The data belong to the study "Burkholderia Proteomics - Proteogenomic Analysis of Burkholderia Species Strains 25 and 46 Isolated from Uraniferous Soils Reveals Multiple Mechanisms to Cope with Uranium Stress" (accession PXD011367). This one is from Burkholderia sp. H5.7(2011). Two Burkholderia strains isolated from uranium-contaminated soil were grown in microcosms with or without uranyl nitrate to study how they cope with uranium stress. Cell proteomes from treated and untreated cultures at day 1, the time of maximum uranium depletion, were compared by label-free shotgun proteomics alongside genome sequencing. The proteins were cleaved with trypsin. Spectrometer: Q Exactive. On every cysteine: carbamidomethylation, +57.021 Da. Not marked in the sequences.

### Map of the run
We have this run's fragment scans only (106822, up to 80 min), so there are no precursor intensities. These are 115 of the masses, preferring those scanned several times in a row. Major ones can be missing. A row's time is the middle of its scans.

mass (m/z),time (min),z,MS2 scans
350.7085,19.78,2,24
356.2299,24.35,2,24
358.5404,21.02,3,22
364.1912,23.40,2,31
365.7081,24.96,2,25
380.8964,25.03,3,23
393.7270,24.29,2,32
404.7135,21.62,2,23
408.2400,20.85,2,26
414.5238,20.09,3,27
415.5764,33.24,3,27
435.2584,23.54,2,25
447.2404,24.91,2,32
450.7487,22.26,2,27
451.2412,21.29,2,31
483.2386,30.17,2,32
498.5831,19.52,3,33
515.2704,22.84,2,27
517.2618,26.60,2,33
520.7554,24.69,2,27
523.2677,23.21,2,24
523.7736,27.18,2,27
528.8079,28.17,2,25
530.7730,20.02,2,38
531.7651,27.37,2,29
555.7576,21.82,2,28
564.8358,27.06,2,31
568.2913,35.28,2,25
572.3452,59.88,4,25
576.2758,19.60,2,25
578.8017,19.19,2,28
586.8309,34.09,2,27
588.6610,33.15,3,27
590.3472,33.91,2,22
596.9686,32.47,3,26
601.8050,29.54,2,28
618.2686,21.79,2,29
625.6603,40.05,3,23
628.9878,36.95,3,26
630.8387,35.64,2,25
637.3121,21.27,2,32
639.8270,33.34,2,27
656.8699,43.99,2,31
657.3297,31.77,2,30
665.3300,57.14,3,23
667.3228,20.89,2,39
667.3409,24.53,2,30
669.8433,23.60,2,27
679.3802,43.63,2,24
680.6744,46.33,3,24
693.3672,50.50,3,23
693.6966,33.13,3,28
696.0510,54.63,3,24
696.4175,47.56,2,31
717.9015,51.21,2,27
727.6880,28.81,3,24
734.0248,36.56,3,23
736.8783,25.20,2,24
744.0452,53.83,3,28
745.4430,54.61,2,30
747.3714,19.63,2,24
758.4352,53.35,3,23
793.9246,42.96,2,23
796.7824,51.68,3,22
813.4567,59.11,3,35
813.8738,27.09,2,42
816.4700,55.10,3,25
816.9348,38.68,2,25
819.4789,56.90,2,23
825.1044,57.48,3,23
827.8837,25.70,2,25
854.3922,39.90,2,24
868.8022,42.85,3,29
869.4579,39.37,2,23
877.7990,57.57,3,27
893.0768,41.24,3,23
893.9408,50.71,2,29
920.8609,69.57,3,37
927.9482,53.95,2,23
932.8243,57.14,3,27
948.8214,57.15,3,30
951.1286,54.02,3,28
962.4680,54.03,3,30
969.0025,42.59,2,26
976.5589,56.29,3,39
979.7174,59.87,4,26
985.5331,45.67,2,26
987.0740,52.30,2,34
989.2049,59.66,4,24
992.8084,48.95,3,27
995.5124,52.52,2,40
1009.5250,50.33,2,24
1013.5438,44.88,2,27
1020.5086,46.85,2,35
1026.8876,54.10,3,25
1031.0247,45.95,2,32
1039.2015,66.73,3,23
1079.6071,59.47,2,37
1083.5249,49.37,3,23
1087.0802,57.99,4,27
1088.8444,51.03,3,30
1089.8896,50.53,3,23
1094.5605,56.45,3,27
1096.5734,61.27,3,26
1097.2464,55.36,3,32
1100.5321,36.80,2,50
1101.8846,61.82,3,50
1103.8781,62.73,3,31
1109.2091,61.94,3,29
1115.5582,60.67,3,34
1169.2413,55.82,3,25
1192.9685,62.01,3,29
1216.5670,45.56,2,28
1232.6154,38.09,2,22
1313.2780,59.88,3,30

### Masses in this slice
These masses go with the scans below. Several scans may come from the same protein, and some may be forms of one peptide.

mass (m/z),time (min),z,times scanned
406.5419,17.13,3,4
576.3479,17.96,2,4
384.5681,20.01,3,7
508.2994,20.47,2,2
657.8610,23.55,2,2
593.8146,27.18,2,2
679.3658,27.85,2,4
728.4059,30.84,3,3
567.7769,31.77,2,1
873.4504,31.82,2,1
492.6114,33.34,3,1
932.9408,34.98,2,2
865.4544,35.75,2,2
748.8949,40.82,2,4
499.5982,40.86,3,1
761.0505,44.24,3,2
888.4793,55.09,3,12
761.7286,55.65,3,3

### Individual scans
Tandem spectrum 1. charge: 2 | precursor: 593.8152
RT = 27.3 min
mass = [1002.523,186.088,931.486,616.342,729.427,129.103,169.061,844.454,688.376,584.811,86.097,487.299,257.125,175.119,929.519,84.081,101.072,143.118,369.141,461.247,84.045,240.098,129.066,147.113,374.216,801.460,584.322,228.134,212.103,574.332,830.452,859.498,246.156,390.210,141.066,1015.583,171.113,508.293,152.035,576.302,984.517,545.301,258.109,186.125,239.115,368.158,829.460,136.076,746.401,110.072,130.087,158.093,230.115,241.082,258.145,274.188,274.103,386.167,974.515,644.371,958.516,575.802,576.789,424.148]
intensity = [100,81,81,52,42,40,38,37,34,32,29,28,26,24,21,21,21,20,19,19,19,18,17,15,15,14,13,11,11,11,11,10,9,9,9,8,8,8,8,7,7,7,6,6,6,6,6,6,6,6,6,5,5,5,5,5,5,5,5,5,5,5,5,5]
Call: QEQINLASGAR
Reliability: 99%
Protein: Paraslipin (DF015_07990, A0AB74DB25, Burkholderia ubonensis)
Assignments: y1 (175.119); y2 (246.156); y4 (390.210); y5 (461.247); y6 (574.332); y7 (688.376); y8 (801.460); y9 (929.519); b2 (258.109); b3 (386.167); y1-NH3 (158.093); b2-H2O (240.098); b2-NH3 (241.082); b3-H2O (368.158); b3-NH3 (369.141); a1 (101.072); a2 (230.115); parent-H2O++ (584.811); Imm-E-H2O (84.045); Imm-L/I (86.097)
Further peaks fit a co-eluting peptide: GQASDIEIQAR (2+, m/z 594.31): b2 (186.088); b3 (257.125); y3 (374.216); y4 (487.299); y5 (616.342); y6 (729.427); y7 (844.454); y8 (931.486); y9 (1002.523)

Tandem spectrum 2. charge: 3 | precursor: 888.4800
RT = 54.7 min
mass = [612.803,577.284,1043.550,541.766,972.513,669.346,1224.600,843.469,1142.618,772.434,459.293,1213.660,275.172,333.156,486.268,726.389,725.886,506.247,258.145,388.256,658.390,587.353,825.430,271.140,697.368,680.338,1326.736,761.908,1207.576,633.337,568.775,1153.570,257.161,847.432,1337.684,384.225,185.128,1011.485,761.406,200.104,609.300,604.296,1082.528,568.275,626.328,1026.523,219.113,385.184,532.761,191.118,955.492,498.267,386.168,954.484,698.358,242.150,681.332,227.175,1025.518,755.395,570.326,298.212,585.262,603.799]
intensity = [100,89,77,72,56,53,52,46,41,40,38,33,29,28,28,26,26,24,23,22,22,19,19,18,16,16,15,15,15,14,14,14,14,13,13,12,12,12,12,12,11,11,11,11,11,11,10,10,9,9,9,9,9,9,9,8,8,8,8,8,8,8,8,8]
Call: QAAINQAQGEAAAILAVAEANAQAIQK
Reliability: 95%
Protein: Paraslipin (DF015_07990, A0AB74DB25, Burkholderia ubonensis)
Assignments: y2 (275.172); y3 (388.256); y4 (459.293); y5 (587.353); y6 (658.390); y7 (772.434); y8 (843.469); y9 (972.513); y10 (1043.550); y11 (1142.618); y12 (1213.660); y13 (1326.736); b2 (200.104); b3 (271.140); b4 (384.225); b5 (498.267); b6 (626.328); b7 (697.368); b8 (825.430); b10 (1011.485); b11 (1082.528); b12 (1153.570); b13 (1224.600); b14 (1337.684); y2-H2O (257.161); y2-NH3 (258.145); y5-NH3 (570.326); y9-NH3 (955.492); y10-NH3 (1026.523); b6-NH3 (609.300); b7-NH3 (680.338); b13-NH3 (1207.576); AI internal (185.128); IL internal (227.175); IQ internal (242.150); AIL internal (298.212); QAQG internal (385.184); AQGE internal (386.168)

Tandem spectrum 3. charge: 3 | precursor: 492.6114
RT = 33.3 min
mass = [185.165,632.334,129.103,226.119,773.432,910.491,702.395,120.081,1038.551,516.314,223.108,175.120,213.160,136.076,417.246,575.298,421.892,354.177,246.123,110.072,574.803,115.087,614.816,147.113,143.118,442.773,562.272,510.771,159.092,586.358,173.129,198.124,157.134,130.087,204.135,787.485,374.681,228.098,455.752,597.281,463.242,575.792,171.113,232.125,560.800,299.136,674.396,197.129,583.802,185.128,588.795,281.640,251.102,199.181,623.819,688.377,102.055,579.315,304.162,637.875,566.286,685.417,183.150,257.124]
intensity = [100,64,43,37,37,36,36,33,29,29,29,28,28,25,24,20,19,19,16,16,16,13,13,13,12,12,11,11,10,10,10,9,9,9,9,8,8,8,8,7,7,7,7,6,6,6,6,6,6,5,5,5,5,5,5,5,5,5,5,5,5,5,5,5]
Call: IVPQQHAWVLER
Reliability: 99%
Protein: Paraslipin (DF015_07990, A0AB74DB25, Burkholderia ubonensis)
Assignments: y1 (175.120); y2 (304.162); y3 (417.246); y4 (516.314); y5 (702.395); y6 (773.432); y7 (910.491); y7++ (455.752); y8 (1038.551); y9++ (583.802); y10++ (632.334); y10+++ (421.892); b2 (213.160); y8-H2O++ (510.771); y9-H2O++ (574.803); y9-NH3++ (575.298); y10-NH3++ (623.819); a2 (185.165); VP internal (197.129); PQ-CO internal (198.124); PQ internal (226.119); QQ internal (257.124); PQQ internal (354.177); PQQHA internal (562.272); Imm-E (102.055); Imm-H (110.072); Imm-W (159.092)

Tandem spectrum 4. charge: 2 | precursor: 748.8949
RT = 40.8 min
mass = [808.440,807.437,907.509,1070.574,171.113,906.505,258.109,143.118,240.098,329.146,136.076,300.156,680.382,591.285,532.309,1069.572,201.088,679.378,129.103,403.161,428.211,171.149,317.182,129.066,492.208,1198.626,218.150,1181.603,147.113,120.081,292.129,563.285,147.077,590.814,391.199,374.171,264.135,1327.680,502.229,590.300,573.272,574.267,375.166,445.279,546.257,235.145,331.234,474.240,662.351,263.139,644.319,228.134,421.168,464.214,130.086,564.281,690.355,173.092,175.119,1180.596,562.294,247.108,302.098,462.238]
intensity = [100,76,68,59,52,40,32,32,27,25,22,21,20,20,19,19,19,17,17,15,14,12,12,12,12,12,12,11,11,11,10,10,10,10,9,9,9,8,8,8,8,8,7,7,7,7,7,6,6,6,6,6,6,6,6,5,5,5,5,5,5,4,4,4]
Call: VAEQYVGAFSNLAK
Reliability: 99%
Protein: Paraslipin (DF015_07990, A0AB74DB25, Burkholderia ubonensis)
Assignments: y1 (147.113); y2 (218.150); y3 (331.234); y4 (445.279); y5 (532.309); y6 (679.378); y8 (807.437); y9 (906.505); y10 (1069.572); b2 (171.113); b3 (300.156); b4 (428.211); y1-H2O (129.103); y1-NH3 (130.086); y6-NH3 (662.351); y11-NH3 (1180.596); b5-H2O (573.272); a2 (143.118); GA internal (129.066); AE-CO internal (173.092); AE internal (201.088); NL internal (228.134); YV-CO internal (235.145); EQ-H2O internal (240.098); EQ internal (258.109); YV internal (263.139); QY-CO internal (264.135); QY internal (292.129); AEQ internal (329.146); QYV internal (391.199); FSNL internal (462.238); AEQY internal (492.208); Imm-F (120.081); Imm-Y (136.076)

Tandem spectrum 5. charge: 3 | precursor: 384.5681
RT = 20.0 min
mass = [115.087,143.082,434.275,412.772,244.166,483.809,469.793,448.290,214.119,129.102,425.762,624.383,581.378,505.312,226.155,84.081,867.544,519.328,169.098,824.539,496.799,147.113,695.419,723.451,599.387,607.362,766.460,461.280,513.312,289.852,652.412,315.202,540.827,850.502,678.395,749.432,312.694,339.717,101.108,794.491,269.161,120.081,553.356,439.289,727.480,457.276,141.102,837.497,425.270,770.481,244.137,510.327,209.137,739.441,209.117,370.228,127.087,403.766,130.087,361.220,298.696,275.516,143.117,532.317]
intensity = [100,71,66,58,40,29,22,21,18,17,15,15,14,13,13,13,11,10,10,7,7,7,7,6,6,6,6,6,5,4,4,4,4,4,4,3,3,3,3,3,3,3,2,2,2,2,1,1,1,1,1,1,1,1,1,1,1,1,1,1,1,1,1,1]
Call: NVAHLRWKK
Reliability: 75%
Not ruled out: something unlisted - 25%
Protein: Hydrogenase (WT26_02795, A0A1B4PMG9, Burkholderia cepacia), if the peptide is right
Assignments: y1 (147.113); y6 (867.544); y6++ (434.275); y6+++ (289.852); y7++ (469.793); y8++ (519.328); b2 (214.119); y1-H2O (129.102); y1-NH3 (130.087); y4-H2O (599.387); y6-NH3 (850.502); y6-NH3++ (425.762); y7-NH3++ (461.280); Imm-K-NH3 (84.081); Imm-K (101.108)

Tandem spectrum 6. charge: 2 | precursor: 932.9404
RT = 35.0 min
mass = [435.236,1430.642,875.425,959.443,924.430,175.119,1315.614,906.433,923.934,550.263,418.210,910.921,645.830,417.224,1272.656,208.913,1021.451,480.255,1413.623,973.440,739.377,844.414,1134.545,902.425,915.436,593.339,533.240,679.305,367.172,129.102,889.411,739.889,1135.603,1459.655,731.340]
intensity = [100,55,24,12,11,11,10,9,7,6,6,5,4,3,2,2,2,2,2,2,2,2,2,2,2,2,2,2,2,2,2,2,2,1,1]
Call: DTATGERLDNLEDPYR
Reliability: 99%
Protein: Succinate dehydrogenase iron-sulfur subunit (sdhB, A0A2S8IG54, Burkholderia cepacia)
Assignments: y1 (175.119); y3 (435.236); y4 (550.263); y5 (679.305); y7 (906.433); y8 (1021.451); y9 (1134.545); y10++ (645.830); y15++ (875.425); b7 (731.340); b8 (844.414); b9 (959.443); b12 (1315.614); b13 (1430.642); y3-H2O (417.224); y3-NH3 (418.210); y4-NH3 (533.240); y7-NH3 (889.411); b13-NH3 (1413.623); parent-H2O++ (923.934); parent-NH3++ (924.430)

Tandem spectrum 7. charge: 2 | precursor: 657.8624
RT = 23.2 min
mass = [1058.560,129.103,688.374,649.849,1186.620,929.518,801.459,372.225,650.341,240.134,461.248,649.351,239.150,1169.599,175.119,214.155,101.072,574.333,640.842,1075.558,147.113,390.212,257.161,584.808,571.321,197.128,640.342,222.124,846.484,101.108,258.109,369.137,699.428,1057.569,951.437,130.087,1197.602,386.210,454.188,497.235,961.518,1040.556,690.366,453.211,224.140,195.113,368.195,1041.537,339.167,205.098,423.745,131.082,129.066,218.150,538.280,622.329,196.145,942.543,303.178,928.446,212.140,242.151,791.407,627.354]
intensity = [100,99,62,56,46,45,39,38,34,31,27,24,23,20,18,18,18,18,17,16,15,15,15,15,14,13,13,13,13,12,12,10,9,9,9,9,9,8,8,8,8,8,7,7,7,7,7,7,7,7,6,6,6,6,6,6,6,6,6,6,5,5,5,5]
Relative to scan 1, this peptide measures about 128.09 Da heavier. Recurring here: scan 1's y1, y4, y5, y6, y7, y8 and y9.
Call: KQEQINLASGAR
Reliability: 99%
Protein: Paraslipin (DF015_07990, A0AB74DB25, Burkholderia ubonensis)
Assignments: y1 (175.119); y3 (303.178); y4 (390.212); y5 (461.248); y6 (574.333); y7 (688.374); y8 (801.459); y9 (929.518); y10 (1058.560); y11 (1186.620); b2 (257.161); y10-H2O (1040.556); y10-NH3 (1041.537); y11-NH3 (1169.599); y11-H2O++ (584.808); b2-H2O (239.150); b2-NH3 (240.134); b3-H2O (368.195); b4-NH3 (497.235); a1 (101.108); parent-NH3++ (649.351); GA internal (129.066); QE internal (258.109); Imm-Q (101.072)
Further peaks fit a co-eluting peptide: QLNDFKAQPGAK (2+, m/z 658.85): y1 (147.113); y2 (218.150); b2 (242.151); y4 (372.225); y6 (571.321); y8 (846.484); y9 (961.518); y10 (1075.558)

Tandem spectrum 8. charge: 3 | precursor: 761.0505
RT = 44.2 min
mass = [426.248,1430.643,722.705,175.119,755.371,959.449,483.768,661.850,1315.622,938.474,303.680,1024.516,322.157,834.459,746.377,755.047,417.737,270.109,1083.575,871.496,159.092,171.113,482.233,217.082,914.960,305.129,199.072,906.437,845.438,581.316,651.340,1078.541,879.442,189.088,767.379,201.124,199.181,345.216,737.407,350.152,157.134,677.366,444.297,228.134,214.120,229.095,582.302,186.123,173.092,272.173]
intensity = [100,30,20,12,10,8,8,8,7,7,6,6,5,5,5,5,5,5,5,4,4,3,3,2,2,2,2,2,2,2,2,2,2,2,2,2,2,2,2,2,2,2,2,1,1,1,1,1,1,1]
Relative to scan 6, this peptide measures about 416.26 Da heavier. The peaks in common include that scan's b9, b12, b13 and y1.
Call: DTATGERLDNLEDPYRLFR
Reliability: 90%
Protein: Succinate dehydrogenase iron-sulfur subunit (sdhB, A0A2S8IG54, Burkholderia cepacia)
Assignments: y1 (175.119); y6++ (426.248); y7++ (483.768); y10++ (661.850); y18+++ (722.705); b2 (217.082); b9 (959.449); b12 (1315.622); b13 (1430.643); y5-NH3 (737.407); y6-NH3 (834.459); y6-NH3++ (417.737); y8-NH3 (1078.541); y12-NH3++ (767.379); y13-NH3++ (845.438); y15-NH3++ (938.474); y17-NH3++ (1024.516); b2-H2O (199.072); b3-H2O (270.109); a2 (189.088); parent-H2O+++ (755.047); parent-NH3+++ (755.371); TA internal (173.092); NL internal (228.134)

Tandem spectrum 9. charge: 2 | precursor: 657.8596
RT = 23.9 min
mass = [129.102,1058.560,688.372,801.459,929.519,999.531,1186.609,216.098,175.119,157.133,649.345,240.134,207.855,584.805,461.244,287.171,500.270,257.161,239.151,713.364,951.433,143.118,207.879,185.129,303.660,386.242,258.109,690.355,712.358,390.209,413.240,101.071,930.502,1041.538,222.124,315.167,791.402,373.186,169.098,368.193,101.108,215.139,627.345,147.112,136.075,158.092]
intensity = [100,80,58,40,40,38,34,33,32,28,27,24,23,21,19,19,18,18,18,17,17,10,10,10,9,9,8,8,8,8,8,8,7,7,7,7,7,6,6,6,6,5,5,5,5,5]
Same precursor as scan 7. Recurring here: that scan's y1, y4, y5, y7, y8, y9, y10 and y11.
Call: KQEQINLASGAR
Reliability: 99%
Protein: Paraslipin (DF015_07990, A0AB74DB25, Burkholderia ubonensis)
Assignments: y1 (175.119); y4 (390.209); y5 (461.244); y7 (688.372); y8 (801.459); y9 (929.519); y10 (1058.560); y11 (1186.609); b2 (257.161); b5 (627.345); y1-NH3 (158.092); y4-NH3 (373.186); y10-NH3 (1041.538); y11-H2O++ (584.805); b2-H2O (239.151); b2-NH3 (240.134); b3-H2O (368.193); a1 (101.108); parent-NH3++ (649.345); LA-CO internal (157.133); LA internal (185.129); ASG internal (216.098); QE internal (258.109); Imm-Q (101.071)

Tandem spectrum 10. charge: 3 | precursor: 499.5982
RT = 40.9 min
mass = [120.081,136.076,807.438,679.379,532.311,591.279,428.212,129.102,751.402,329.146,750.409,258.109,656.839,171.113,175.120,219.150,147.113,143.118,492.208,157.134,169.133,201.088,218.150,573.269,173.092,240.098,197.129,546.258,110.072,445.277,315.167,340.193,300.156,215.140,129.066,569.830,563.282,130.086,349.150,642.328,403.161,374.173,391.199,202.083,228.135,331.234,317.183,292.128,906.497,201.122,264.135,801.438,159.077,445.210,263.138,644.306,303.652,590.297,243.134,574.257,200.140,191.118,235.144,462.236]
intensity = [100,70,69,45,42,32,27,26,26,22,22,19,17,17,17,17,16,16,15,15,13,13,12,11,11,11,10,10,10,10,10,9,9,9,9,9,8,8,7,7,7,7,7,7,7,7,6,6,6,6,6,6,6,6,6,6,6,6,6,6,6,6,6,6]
The same neutral mass as scan 4, at another charge and at about the same time. Shared peaks include scan 4's y1, y2, y3, y4, y5, y6, y8 and y9.
Call: VAEQYVGAFSNLAK
Reliability: 99%
Protein: Paraslipin (DF015_07990, A0AB74DB25, Burkholderia ubonensis)
Assignments: y1 (147.113); y2 (218.150); y3 (331.234); y4 (445.277); y5 (532.311); y6 (679.379); y6++ (340.193); y7 (750.409); y8 (807.438); y9 (906.497); b2 (171.113); b3 (300.156); b4 (428.212); b5 (591.279); y1-H2O (129.102); y1-NH3 (130.086); y2-H2O (200.140); y2-NH3 (201.122); b5-H2O (573.269); b5-NH3 (574.257); a2 (143.118); a5 (563.282); GA internal (129.066); AE-CO internal (173.092); AE internal (201.088); SN internal (202.083); NL internal (228.135); YV-CO internal (235.144); EQ-H2O internal (240.098); EQ internal (258.109); YV internal (263.138); QY-CO internal (264.135); QY internal (292.128); SNL internal (315.167); AEQ internal (329.146); FSN internal (349.150); QYV internal (391.199); FSNL internal (462.236); AEQY internal (492.208); Imm-F (120.081); Imm-Y (136.076)

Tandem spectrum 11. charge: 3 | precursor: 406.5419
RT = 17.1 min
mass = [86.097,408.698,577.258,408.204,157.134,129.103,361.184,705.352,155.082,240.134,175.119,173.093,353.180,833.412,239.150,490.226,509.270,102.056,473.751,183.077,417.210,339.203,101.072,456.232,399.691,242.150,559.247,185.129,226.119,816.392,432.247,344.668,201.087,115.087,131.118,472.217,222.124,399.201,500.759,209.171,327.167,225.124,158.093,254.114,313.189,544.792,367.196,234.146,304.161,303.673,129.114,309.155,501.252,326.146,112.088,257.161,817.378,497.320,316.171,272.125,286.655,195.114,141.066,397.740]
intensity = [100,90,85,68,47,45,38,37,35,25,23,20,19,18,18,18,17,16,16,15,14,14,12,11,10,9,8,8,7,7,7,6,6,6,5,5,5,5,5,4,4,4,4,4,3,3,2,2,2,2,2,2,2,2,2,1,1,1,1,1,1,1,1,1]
Call: EAAIQKSEGER
Reliability: 99%
Protein: Paraslipin (DF015_07990, A0AB74DB25, Burkholderia ubonensis)
Assignments: y1 (175.119); y2 (304.161); y3 (361.184); y4 (490.226); y5 (577.258); y6 (705.352); y6++ (353.180); y7 (833.412); y7++ (417.210); y8++ (473.751); y8+++ (316.171); y9++ (509.270); y10++ (544.792); b2 (201.087); b3 (272.125); y1-NH3 (158.093); y4-H2O (472.217); y5-H2O (559.247); y6-NH3++ (344.668); y7-NH3 (816.392); y7-H2O++ (408.204); y7-NH3++ (408.698); y9-NH3++ (500.759); b2-H2O (183.077); b3-H2O (254.114); b4-H2O (367.196); a1 (102.056); a2 (173.093); AI-CO internal (157.134); AI internal (185.129); IQ internal (242.150); QK internal (257.161); AIQ internal (313.189); Imm-L/I (86.097); Imm-Q (101.072); Imm-R-NH3 (112.088); Imm-R (129.114)

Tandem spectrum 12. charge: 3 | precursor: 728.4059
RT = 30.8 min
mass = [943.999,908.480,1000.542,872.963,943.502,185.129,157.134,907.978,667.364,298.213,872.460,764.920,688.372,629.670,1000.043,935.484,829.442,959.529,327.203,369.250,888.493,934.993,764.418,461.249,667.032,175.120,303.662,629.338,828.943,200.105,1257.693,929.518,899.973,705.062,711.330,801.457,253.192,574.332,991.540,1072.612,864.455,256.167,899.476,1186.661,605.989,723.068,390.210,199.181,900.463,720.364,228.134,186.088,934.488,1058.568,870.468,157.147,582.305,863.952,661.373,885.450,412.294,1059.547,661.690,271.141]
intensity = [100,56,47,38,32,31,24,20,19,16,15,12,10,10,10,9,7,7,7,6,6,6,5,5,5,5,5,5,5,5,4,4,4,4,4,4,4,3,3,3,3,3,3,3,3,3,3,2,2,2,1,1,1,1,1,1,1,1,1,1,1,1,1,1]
Relative to scan 7, this peptide measures about 868.49 Da heavier. Recurring here: that scan's y1, y4, y5, y6, y7, y8, y9 and y10.
Call: ALIAASEGRKQEQINLASGAR
Reliability: 99%
Protein: Paraslipin (DF015_07990, A0AB74DB25, Burkholderia ubonensis)
Assignments: y1 (175.120); y4 (390.210); y5 (461.249); y6 (574.332); y7 (688.372); y8 (801.457); y9 (929.518); y10 (1058.568); y14++ (764.418); y15++ (828.943); y16++ (872.460); y17++ (907.978); y18++ (943.502); y18+++ (629.338); y19++ (1000.043); y19+++ (667.032); b2 (185.129); b3 (298.213); b4 (369.250); y16-NH3++ (863.952); y18-H2O++ (934.488); y18-NH3++ (934.993); b17-H2O++ (888.493); a2 (157.134); IAA internal (256.167); y18+++ isotope (629.670); y15++ isotope (829.442)

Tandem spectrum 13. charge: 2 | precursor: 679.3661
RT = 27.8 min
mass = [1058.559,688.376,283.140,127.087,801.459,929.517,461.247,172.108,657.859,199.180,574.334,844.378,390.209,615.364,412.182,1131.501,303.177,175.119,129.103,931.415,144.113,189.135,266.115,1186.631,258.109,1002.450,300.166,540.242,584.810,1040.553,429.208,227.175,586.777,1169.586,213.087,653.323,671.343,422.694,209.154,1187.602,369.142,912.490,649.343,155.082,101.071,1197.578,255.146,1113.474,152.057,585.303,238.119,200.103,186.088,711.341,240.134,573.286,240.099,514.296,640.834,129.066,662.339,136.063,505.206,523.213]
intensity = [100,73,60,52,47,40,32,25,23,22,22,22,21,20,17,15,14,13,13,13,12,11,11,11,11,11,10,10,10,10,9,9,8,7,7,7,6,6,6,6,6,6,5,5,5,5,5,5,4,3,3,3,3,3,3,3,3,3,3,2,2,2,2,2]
Relative to scan 7, the neutral mass is about 43.01 Da heavier. Recurring here: that scan's y4, y5, y6, y7, y8, y9, y10 and y11. Shifted by that mass: scan 7's b2 to 300.166.
Call: (+43.01)-KQEQINLASGAR
Reliability: 50%
Not ruled out: K(+43.01)QEQINLASGAR - 40%
Localization is not certain.
Protein: Paraslipin (DF015_07990, A0AB74DB25, Burkholderia ubonensis)
Assignments, assuming the first: y1 (175.119); y3 (303.177); y4 (390.209); y5 (461.247); y6 (574.334); y7 (688.376); y8 (801.459); y9 (929.517); y10 (1058.559); y11 (1186.631); b1 (172.108); b2 (300.166); b3 (429.208); y7-NH3 (671.343); y9-NH3 (912.490); y10-H2O (1040.553); y11-NH3 (1169.586); y11-H2O++ (584.810); y11-NH3++ (585.303); b2-NH3 (283.140); b3-NH3 (412.182); b4-NH3 (540.242); b5-NH3 (653.323); a1 (144.113); GA internal (129.066); QE-H2O internal (240.099); QE internal (258.109); Imm-Q (101.071)

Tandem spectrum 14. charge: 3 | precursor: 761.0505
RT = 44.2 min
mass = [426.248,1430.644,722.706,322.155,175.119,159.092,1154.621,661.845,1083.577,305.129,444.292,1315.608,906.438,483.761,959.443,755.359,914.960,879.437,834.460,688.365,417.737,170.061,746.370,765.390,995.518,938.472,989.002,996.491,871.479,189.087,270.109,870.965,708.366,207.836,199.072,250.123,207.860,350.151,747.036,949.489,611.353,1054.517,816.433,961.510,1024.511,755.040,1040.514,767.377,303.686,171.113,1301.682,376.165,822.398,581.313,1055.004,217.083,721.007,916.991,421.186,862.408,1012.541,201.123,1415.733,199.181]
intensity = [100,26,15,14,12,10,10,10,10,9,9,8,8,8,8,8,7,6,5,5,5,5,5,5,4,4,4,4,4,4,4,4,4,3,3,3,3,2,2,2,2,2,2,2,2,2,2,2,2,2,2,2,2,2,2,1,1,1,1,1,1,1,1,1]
The same precursor as scan 8 and at about the same time. Shared peaks include scan 8's b9, b12, b13, y1, y6++, y7++, y10++ and y18+++.
Call: DTATGERLDNLEDPYRLFR
Reliability: 90%
Protein: Succinate dehydrogenase iron-sulfur subunit (sdhB, A0A2S8IG54, Burkholderia cepacia)
Assignments: y1 (175.119); y6++ (426.248); y7++ (483.761); y10++ (661.845); y18+++ (722.706); b2 (217.083); b9 (959.443); b12 (1315.608); b13 (1430.644); y6-NH3 (834.460); y6-NH3++ (417.737); y7-NH3 (949.489); y15-NH3++ (938.472); y16-NH3++ (989.002); y17-NH3++ (1024.511); b2-H2O (199.072); b3-H2O (270.109); a2 (189.087); parent-H2O+++ (755.040)

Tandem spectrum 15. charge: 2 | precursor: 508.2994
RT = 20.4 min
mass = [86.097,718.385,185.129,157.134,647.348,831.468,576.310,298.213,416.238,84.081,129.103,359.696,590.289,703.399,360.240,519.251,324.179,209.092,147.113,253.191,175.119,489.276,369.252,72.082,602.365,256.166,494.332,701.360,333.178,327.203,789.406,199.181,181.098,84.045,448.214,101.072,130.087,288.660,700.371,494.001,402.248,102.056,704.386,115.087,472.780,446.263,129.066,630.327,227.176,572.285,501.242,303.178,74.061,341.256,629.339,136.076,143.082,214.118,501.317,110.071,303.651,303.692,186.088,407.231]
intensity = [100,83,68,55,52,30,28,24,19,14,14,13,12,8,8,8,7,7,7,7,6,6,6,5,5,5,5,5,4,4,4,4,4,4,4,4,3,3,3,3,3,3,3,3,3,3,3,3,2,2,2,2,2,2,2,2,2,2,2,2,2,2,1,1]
Against scan 12, the neutral mass is about 1167.61 Da lighter. The peaks in common include scan 12's b2, b3 and b4. Shifted by that mass, divided by the ion's charge: scan 12's y16++ to 288.660 (y5++ here), y17++ to 324.179 (y6++ here), y18++ to 359.696 (y7++ here), y19++ to 416.238 (y8++ here).
Call: ALIAASEGRK
Reliability: 99%
Protein: Paraslipin (DF015_07990, A0AB74DB25, Burkholderia ubonensis)
Assignments: y1 (147.113); y3 (360.240); y4 (489.276); y5 (576.310); y5++ (288.660); y6 (647.348); y6++ (324.179); y7 (718.385); y7++ (359.696); y8 (831.468); y8++ (416.238); y9++ (472.780); b2 (185.129); b3 (298.213); b4 (369.252); y1-H2O (129.103); y1-NH3 (130.087); y6-H2O (629.339); y6-NH3 (630.327); y7-H2O (700.371); y7-NH3 (701.360); y8-H2O++ (407.231); a2 (157.134); a4 (341.256); AA-CO internal (115.087); AA internal (143.082); LI-CO internal (199.181); LI internal (227.176); IAA internal (256.166); Imm-E-H2O (84.045); Imm-K-NH3 (84.081); Imm-L/I (86.097); Imm-E (102.056)

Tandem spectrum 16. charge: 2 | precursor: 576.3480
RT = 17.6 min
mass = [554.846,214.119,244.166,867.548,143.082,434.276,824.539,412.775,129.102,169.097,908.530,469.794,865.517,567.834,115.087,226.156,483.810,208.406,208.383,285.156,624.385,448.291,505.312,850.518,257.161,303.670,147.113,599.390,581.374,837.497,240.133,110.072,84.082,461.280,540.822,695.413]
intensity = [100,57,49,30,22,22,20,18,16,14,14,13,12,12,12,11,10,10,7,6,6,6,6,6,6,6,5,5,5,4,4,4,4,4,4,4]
Call: NVAHLRWKK
Reliability: 35%
Not ruled out: something unlisted - 65%
Protein: Hydrogenase (WT26_02795, A0A1B4PMG9, Burkholderia cepacia), if the peptide is right
Assignments: y1 (147.113); y3 (461.280); y6 (867.548); y6++ (434.276); y7++ (469.794); b2 (214.119); b3 (285.156); y1-H2O (129.102); y6-NH3 (850.518); a3 (257.161); parent-NH3++ (567.834); Imm-K-NH3 (84.082); Imm-H (110.072)

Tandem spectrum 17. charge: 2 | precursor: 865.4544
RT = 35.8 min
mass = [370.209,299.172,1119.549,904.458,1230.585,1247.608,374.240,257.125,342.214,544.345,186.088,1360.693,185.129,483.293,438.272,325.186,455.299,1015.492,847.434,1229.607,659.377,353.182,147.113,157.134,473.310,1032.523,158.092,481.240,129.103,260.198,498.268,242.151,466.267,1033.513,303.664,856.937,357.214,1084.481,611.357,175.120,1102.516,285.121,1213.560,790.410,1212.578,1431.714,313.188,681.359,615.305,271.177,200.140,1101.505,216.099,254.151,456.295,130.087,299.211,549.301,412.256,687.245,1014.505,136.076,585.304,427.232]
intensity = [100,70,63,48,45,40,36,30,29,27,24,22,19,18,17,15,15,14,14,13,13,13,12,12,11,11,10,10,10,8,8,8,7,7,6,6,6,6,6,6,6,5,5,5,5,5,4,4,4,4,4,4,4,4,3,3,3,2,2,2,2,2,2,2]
Call: IANAIQSQGGMDAVNLK
Reliability: 99%
Protein: Paraslipin (DF015_07990, A0AB74DB25, Burkholderia ubonensis)
Assignments: y1 (147.113); y2 (260.198); y3 (374.240); y4 (473.310); y5 (544.345); y6 (659.377); y7 (790.410); y8 (847.434); y9 (904.458); y10 (1032.523); y11 (1119.549); y12 (1247.608); y13 (1360.693); b2 (185.129); b3 (299.172); b4 (370.209); b5 (483.293); b6 (611.357); y1-H2O (129.103); y1-NH3 (130.087); y3-NH3 (357.214); y4-H2O (455.299); y10-H2O (1014.505); y10-NH3 (1015.492); y11-NH3 (1102.516); y12-H2O (1229.607); y12-NH3 (1230.585); y12-H2O++ (615.305); b4-NH3 (353.182); b5-NH3 (466.267); b7-NH3 (681.359); a2 (157.134); a3 (271.177); a4 (342.214); parent-NH3++ (856.937); AN-CO internal (158.092); AN internal (186.088); QS internal (216.099); IQ internal (242.151); ANA internal (257.125); AIQ internal (313.188); NAIQ internal (427.232)

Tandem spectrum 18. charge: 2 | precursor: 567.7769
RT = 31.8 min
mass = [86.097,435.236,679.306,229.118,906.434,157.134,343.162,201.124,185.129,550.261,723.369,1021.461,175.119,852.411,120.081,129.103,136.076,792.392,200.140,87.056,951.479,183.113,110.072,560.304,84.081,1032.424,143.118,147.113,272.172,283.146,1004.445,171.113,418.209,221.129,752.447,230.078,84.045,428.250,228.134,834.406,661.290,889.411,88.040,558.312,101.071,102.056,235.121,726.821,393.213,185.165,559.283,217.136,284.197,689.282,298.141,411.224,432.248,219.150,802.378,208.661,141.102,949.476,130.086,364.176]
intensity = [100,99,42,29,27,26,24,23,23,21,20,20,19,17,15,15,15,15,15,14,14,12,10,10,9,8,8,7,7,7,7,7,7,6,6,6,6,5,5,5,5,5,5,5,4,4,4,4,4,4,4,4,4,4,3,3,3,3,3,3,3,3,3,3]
Relative to scan 6, this peptide measures about 730.33 Da lighter. Shared peaks include that scan's y1, y3, y4, y5, y7 and y8. Shifted by that mass: that scan's b9 to 229.118 (b2 here).
Call: LDNLEDPYR
Reliability: 99%
Protein: Succinate dehydrogenase iron-sulfur subunit (sdhB, A0A2S8IG54, Burkholderia cepacia)
Assignments: y1 (175.119); y3 (435.236); y4 (550.261); y5 (679.306); y6 (792.392); y7 (906.434); y8 (1021.461); b2 (229.118); b3 (343.162); y3-NH3 (418.209); y5-H2O (661.290); y7-NH3 (889.411); a2 (201.124); NL-CO internal (200.140); NL internal (228.134); DN internal (230.078); Imm-E-H2O (84.045); Imm-L/I (86.097); Imm-N (87.056); Imm-D (88.040); Imm-E (102.056); Imm-Y (136.076)

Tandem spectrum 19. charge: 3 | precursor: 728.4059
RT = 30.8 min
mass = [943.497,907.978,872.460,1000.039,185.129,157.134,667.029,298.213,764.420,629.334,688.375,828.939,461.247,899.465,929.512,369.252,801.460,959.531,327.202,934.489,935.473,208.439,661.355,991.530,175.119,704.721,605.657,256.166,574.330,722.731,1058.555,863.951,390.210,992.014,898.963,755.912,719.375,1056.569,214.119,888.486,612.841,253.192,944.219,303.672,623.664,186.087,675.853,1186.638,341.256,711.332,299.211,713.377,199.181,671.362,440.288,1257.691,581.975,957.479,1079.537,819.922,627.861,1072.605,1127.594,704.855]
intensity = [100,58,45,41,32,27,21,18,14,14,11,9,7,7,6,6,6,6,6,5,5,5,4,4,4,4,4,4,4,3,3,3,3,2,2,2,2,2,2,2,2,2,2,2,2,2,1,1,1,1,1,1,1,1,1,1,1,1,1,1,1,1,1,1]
Same precursor as scan 12 and at about the same time. Recurring here: scan 12's y14++, y15++, y16++, y17++, y18++, y18+++, y19++ and y19+++.
Call: ALIAASEGRKQEQINLASGAR
Reliability: 99%
Protein: Paraslipin (DF015_07990, A0AB74DB25, Burkholderia ubonensis)
Assignments: y1 (175.119); y4 (390.210); y5 (461.247); y6 (574.330); y7 (688.375); y8 (801.460); y9 (929.512); y10 (1058.555); y14++ (764.420); y15++ (828.939); y16++ (872.460); y17++ (907.978); y18++ (943.497); y18+++ (629.334); y19++ (1000.039); y19+++ (667.029); y20+++ (704.721); b2 (185.129); b3 (298.213); b4 (369.252); b5 (440.288); b8 (713.377); y14-NH3++ (755.912); y16-NH3++ (863.951); y17-H2O++ (898.963); y17-NH3++ (899.465); y18-H2O++ (934.489); y19-NH3++ (991.530); b17-H2O++ (888.486); a2 (157.134); a4 (341.256); parent-NH3+++ (722.731); IAA internal (256.166)

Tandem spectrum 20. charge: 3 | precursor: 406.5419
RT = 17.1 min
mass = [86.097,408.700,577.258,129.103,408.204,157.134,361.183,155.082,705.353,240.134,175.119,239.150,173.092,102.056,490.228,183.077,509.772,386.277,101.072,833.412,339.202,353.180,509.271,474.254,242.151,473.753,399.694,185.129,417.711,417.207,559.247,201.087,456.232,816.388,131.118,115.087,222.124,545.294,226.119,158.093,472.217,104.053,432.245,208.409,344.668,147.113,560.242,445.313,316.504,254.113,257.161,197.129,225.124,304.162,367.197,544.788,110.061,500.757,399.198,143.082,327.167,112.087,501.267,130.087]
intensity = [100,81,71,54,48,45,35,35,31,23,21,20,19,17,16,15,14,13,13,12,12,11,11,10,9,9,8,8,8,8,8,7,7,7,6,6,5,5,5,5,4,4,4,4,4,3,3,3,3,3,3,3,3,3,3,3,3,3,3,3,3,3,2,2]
Same precursor as scan 11 and at about the same time. The peaks in common include that scan's y5, y6, y6++, y7, y7++, y8++, y9++ and y10++.
Call: EAAIQKSEGER
Reliability: 99%
Protein: Paraslipin (DF015_07990, A0AB74DB25, Burkholderia ubonensis)
Assignments: y1 (175.119); y2 (304.162); y3 (361.183); y4 (490.228); y5 (577.258); y6 (705.353); y6++ (353.180); y7 (833.412); y7++ (417.207); y8++ (473.753); y9++ (509.271); y10++ (544.788); b2 (201.087); y1-NH3 (158.093); y4-H2O (472.217); y5-H2O (559.247); y6-NH3++ (344.668); y7-NH3 (816.388); y7-H2O++ (408.204); y7-NH3++ (408.700); y9-NH3++ (500.757); b2-H2O (183.077); b3-H2O (254.113); b4-H2O (367.197); a1 (102.056); a2 (173.092); AA-CO internal (115.087); AA internal (143.082); AI-CO internal (157.134); AI internal (185.129); IQ internal (242.151); QK internal (257.161); Imm-L/I (86.097); Imm-Q (101.072); Imm-R-NH3 (112.087); y7++ isotope (417.711); y8++ isotope (474.254)

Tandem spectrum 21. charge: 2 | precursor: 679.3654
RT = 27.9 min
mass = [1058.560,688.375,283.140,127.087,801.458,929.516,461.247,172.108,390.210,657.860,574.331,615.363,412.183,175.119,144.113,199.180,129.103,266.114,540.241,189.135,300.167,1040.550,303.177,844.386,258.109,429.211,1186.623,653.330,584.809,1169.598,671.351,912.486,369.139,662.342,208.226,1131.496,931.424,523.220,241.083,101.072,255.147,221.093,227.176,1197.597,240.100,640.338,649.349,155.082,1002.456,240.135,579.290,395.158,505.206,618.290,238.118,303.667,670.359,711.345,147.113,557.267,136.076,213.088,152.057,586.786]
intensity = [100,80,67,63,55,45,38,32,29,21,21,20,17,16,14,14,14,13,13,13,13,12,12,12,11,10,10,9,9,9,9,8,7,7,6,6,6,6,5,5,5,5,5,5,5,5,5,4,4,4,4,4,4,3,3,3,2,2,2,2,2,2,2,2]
Against scan 7, this peptide measures about 43.01 Da heavier. Shared peaks include that scan's y4, y5, y6, y7, y8, y9, y10 and y11. Shifted by that mass: scan 7's b2 to 300.167.
Call: K(+43.01)QEQINLASGAR
Reliability: 80%
Not ruled out: (+43.01)-KQEQINLASGAR - 10%
Localization is not certain.
Protein: Paraslipin (DF015_07990, A0AB74DB25, Burkholderia ubonensis)
Assignments, assuming the first: y1 (175.119); y3 (303.177); y4 (390.210); y5 (461.247); y6 (574.331); y7 (688.375); y8 (801.458); y9 (929.516); y10 (1058.560); y11 (1186.623); b2 (300.167); b3 (429.211); b4 (557.267); b5 (670.359); y7-NH3 (671.351); y9-NH3 (912.486); y10-H2O (1040.550); y11-NH3 (1169.598); y11-H2O++ (584.809); b2-NH3 (283.140); b3-NH3 (412.183); b4-NH3 (540.241); b5-NH3 (653.330); a1 (144.113); QE-H2O internal (240.100); QE internal (258.109); Imm-Q (101.072)

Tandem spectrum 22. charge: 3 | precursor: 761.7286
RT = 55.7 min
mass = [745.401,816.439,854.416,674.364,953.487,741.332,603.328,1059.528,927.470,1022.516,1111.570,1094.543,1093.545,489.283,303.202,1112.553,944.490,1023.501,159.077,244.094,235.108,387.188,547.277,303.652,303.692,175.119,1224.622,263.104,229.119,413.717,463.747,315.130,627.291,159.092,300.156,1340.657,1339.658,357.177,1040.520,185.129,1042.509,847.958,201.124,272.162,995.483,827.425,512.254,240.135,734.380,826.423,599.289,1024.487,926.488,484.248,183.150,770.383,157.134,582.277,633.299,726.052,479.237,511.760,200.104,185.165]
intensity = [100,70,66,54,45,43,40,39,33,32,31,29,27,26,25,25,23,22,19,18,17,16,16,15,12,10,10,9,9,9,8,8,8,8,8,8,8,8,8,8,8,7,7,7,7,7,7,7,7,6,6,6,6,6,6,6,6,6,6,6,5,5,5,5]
Call: DFINHNIVSALDQAAANWGVK
Reliability: 99%
Protein: Paraslipin (DF015_07990, A0AB74DB25, Burkholderia ubonensis)
Assignments: y3 (303.202); y4 (489.283); y5 (603.328); y6 (674.364); y7 (745.401); y8 (816.439); y9 (944.490); y10 (1059.528); b2 (263.104); b5 (627.291); b6 (741.332); b7 (854.416); b8 (953.487); b9 (1040.520); b12 (1339.658); y9-NH3 (927.470); b9-H2O (1022.516); b9-NH3 (1023.501); b9-H2O++ (511.760); b9-NH3++ (512.254); b10-H2O (1093.545); b10-H2O++ (547.277); a2 (235.108); a7 (826.423); AL-CO internal (157.134); SA internal (159.077); AL internal (185.129); QA internal (200.104); LD-CO internal (201.124); LD internal (229.119); DQ internal (244.094); SAL internal (272.162); ALD internal (300.156); DQA internal (315.130); LDQ internal (357.177); SALD internal (387.188); INHN internal (479.237); Imm-W (159.092); b10-H2O isotope (1094.543); b12 isotope (1340.657)

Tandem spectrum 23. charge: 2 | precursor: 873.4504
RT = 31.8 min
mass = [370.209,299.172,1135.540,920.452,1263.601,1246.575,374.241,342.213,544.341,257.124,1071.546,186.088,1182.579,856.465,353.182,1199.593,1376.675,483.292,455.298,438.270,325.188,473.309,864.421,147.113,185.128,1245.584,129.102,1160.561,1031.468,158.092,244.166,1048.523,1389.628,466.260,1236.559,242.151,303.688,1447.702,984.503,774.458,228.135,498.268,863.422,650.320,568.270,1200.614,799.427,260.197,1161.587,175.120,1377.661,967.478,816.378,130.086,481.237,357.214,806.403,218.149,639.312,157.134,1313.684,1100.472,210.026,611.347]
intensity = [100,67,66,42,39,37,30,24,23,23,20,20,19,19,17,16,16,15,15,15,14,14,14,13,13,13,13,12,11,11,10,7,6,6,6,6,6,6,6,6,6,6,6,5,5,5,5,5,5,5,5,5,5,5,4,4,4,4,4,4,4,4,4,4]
Compared with scan 17, the neutral mass is about 15.99 Da heavier. The peaks in common include that scan's b4, b5, b6, y1, y2, y3, y4 and y5. Moved by the same mass: scan 17's y7 to 806.403, y8 to 863.422, y9 to 920.452, y10 to 1048.523, y11 to 1135.540.
Call: IANAIQSQGGM(+15.99)DAVNLK
Reliability: 99%
Protein: Paraslipin (DF015_07990, A0AB74DB25, Burkholderia ubonensis)
Assignments: y1 (147.113); y2 (260.197); y3 (374.241); y4 (473.309); y5 (544.341); y7 (806.403); y8 (863.422); y9 (920.452); y10 (1048.523); y11 (1135.540); y11++ (568.270); y12 (1263.601); y13 (1376.675); y14 (1447.702); b2 (185.128); b3 (299.172); b4 (370.209); b5 (483.292); b6 (611.347); y1-H2O (129.102); y1-NH3 (130.086); y3-NH3 (357.214); y4-H2O (455.298); y8-CH4SO (799.427); y10-NH3 (1031.468); y11-CH4SO (1071.546); y12-CH4SO (1199.593); y12-H2O (1245.584); y12-NH3 (1246.575); b4-NH3 (353.182); b5-NH3 (466.260); a2 (157.134); a4 (342.213); AN-CO internal (158.092); AN internal (186.088); NL internal (228.135); IQ internal (242.151); ANA internal (257.124)

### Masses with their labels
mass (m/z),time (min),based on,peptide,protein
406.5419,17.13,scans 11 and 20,EAAIQKSEGER,Paraslipin (A0AB74DB25)
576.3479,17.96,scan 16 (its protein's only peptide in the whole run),NVAHLRWKK (only a guess),"Hydrogenase (A0A1B4PMG9), if the peptide is right (rests on one peptide)"
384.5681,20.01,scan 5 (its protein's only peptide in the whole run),NVAHLRWKK (uncertain),"Hydrogenase (A0A1B4PMG9), if the peptide is right (rests on one peptide)"
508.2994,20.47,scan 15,ALIAASEGRK,Paraslipin (A0AB74DB25)
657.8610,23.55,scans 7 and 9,KQEQINLASGAR,Paraslipin (A0AB74DB25)
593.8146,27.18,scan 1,QEQINLASGAR,Paraslipin (A0AB74DB25)
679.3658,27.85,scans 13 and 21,K(+43.01)QEQINLASGAR (site uncertain),Paraslipin (A0AB74DB25)
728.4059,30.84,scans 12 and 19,ALIAASEGRKQEQINLASGAR,Paraslipin (A0AB74DB25)
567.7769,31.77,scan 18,LDNLEDPYR,sdhB
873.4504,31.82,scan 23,IANAIQSQGGM(+15.99)DAVNLK,Paraslipin (A0AB74DB25)
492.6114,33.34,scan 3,IVPQQHAWVLER,Paraslipin (A0AB74DB25)
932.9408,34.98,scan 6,DTATGERLDNLEDPYR,sdhB
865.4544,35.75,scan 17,IANAIQSQGGMDAVNLK,Paraslipin (A0AB74DB25)
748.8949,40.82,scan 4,VAEQYVGAFSNLAK,Paraslipin (A0AB74DB25)
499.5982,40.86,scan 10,VAEQYVGAFSNLAK,Paraslipin (A0AB74DB25)
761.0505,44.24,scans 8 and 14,DTATGERLDNLEDPYRLFR,sdhB
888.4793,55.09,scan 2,QAAINQAQGEAAAILAVAEANAQAIQK,Paraslipin (A0AB74DB25)
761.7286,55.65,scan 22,DFINHNIVSALDQAAANWGVK,Paraslipin (A0AB74DB25)

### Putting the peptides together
- Scans 1, 2, 3, 4, 7, 9, 10, 11, 12, 13, 15, 17, 19, 20, 21, 22 and 23: 10 peptides of Paraslipin (DF015_07990, A0AB74DB25, Burkholderia ubonensis). These scans cover residues 24-35, 135-155 and 186-275 of its 315 residues.
- Scans 6, 8, 14 and 18: 3 peptides of Succinate dehydrogenase iron-sulfur subunit (sdhB, A0A2S8IG54, Burkholderia cepacia). These scans cover residues 182-200 of its 233 residues.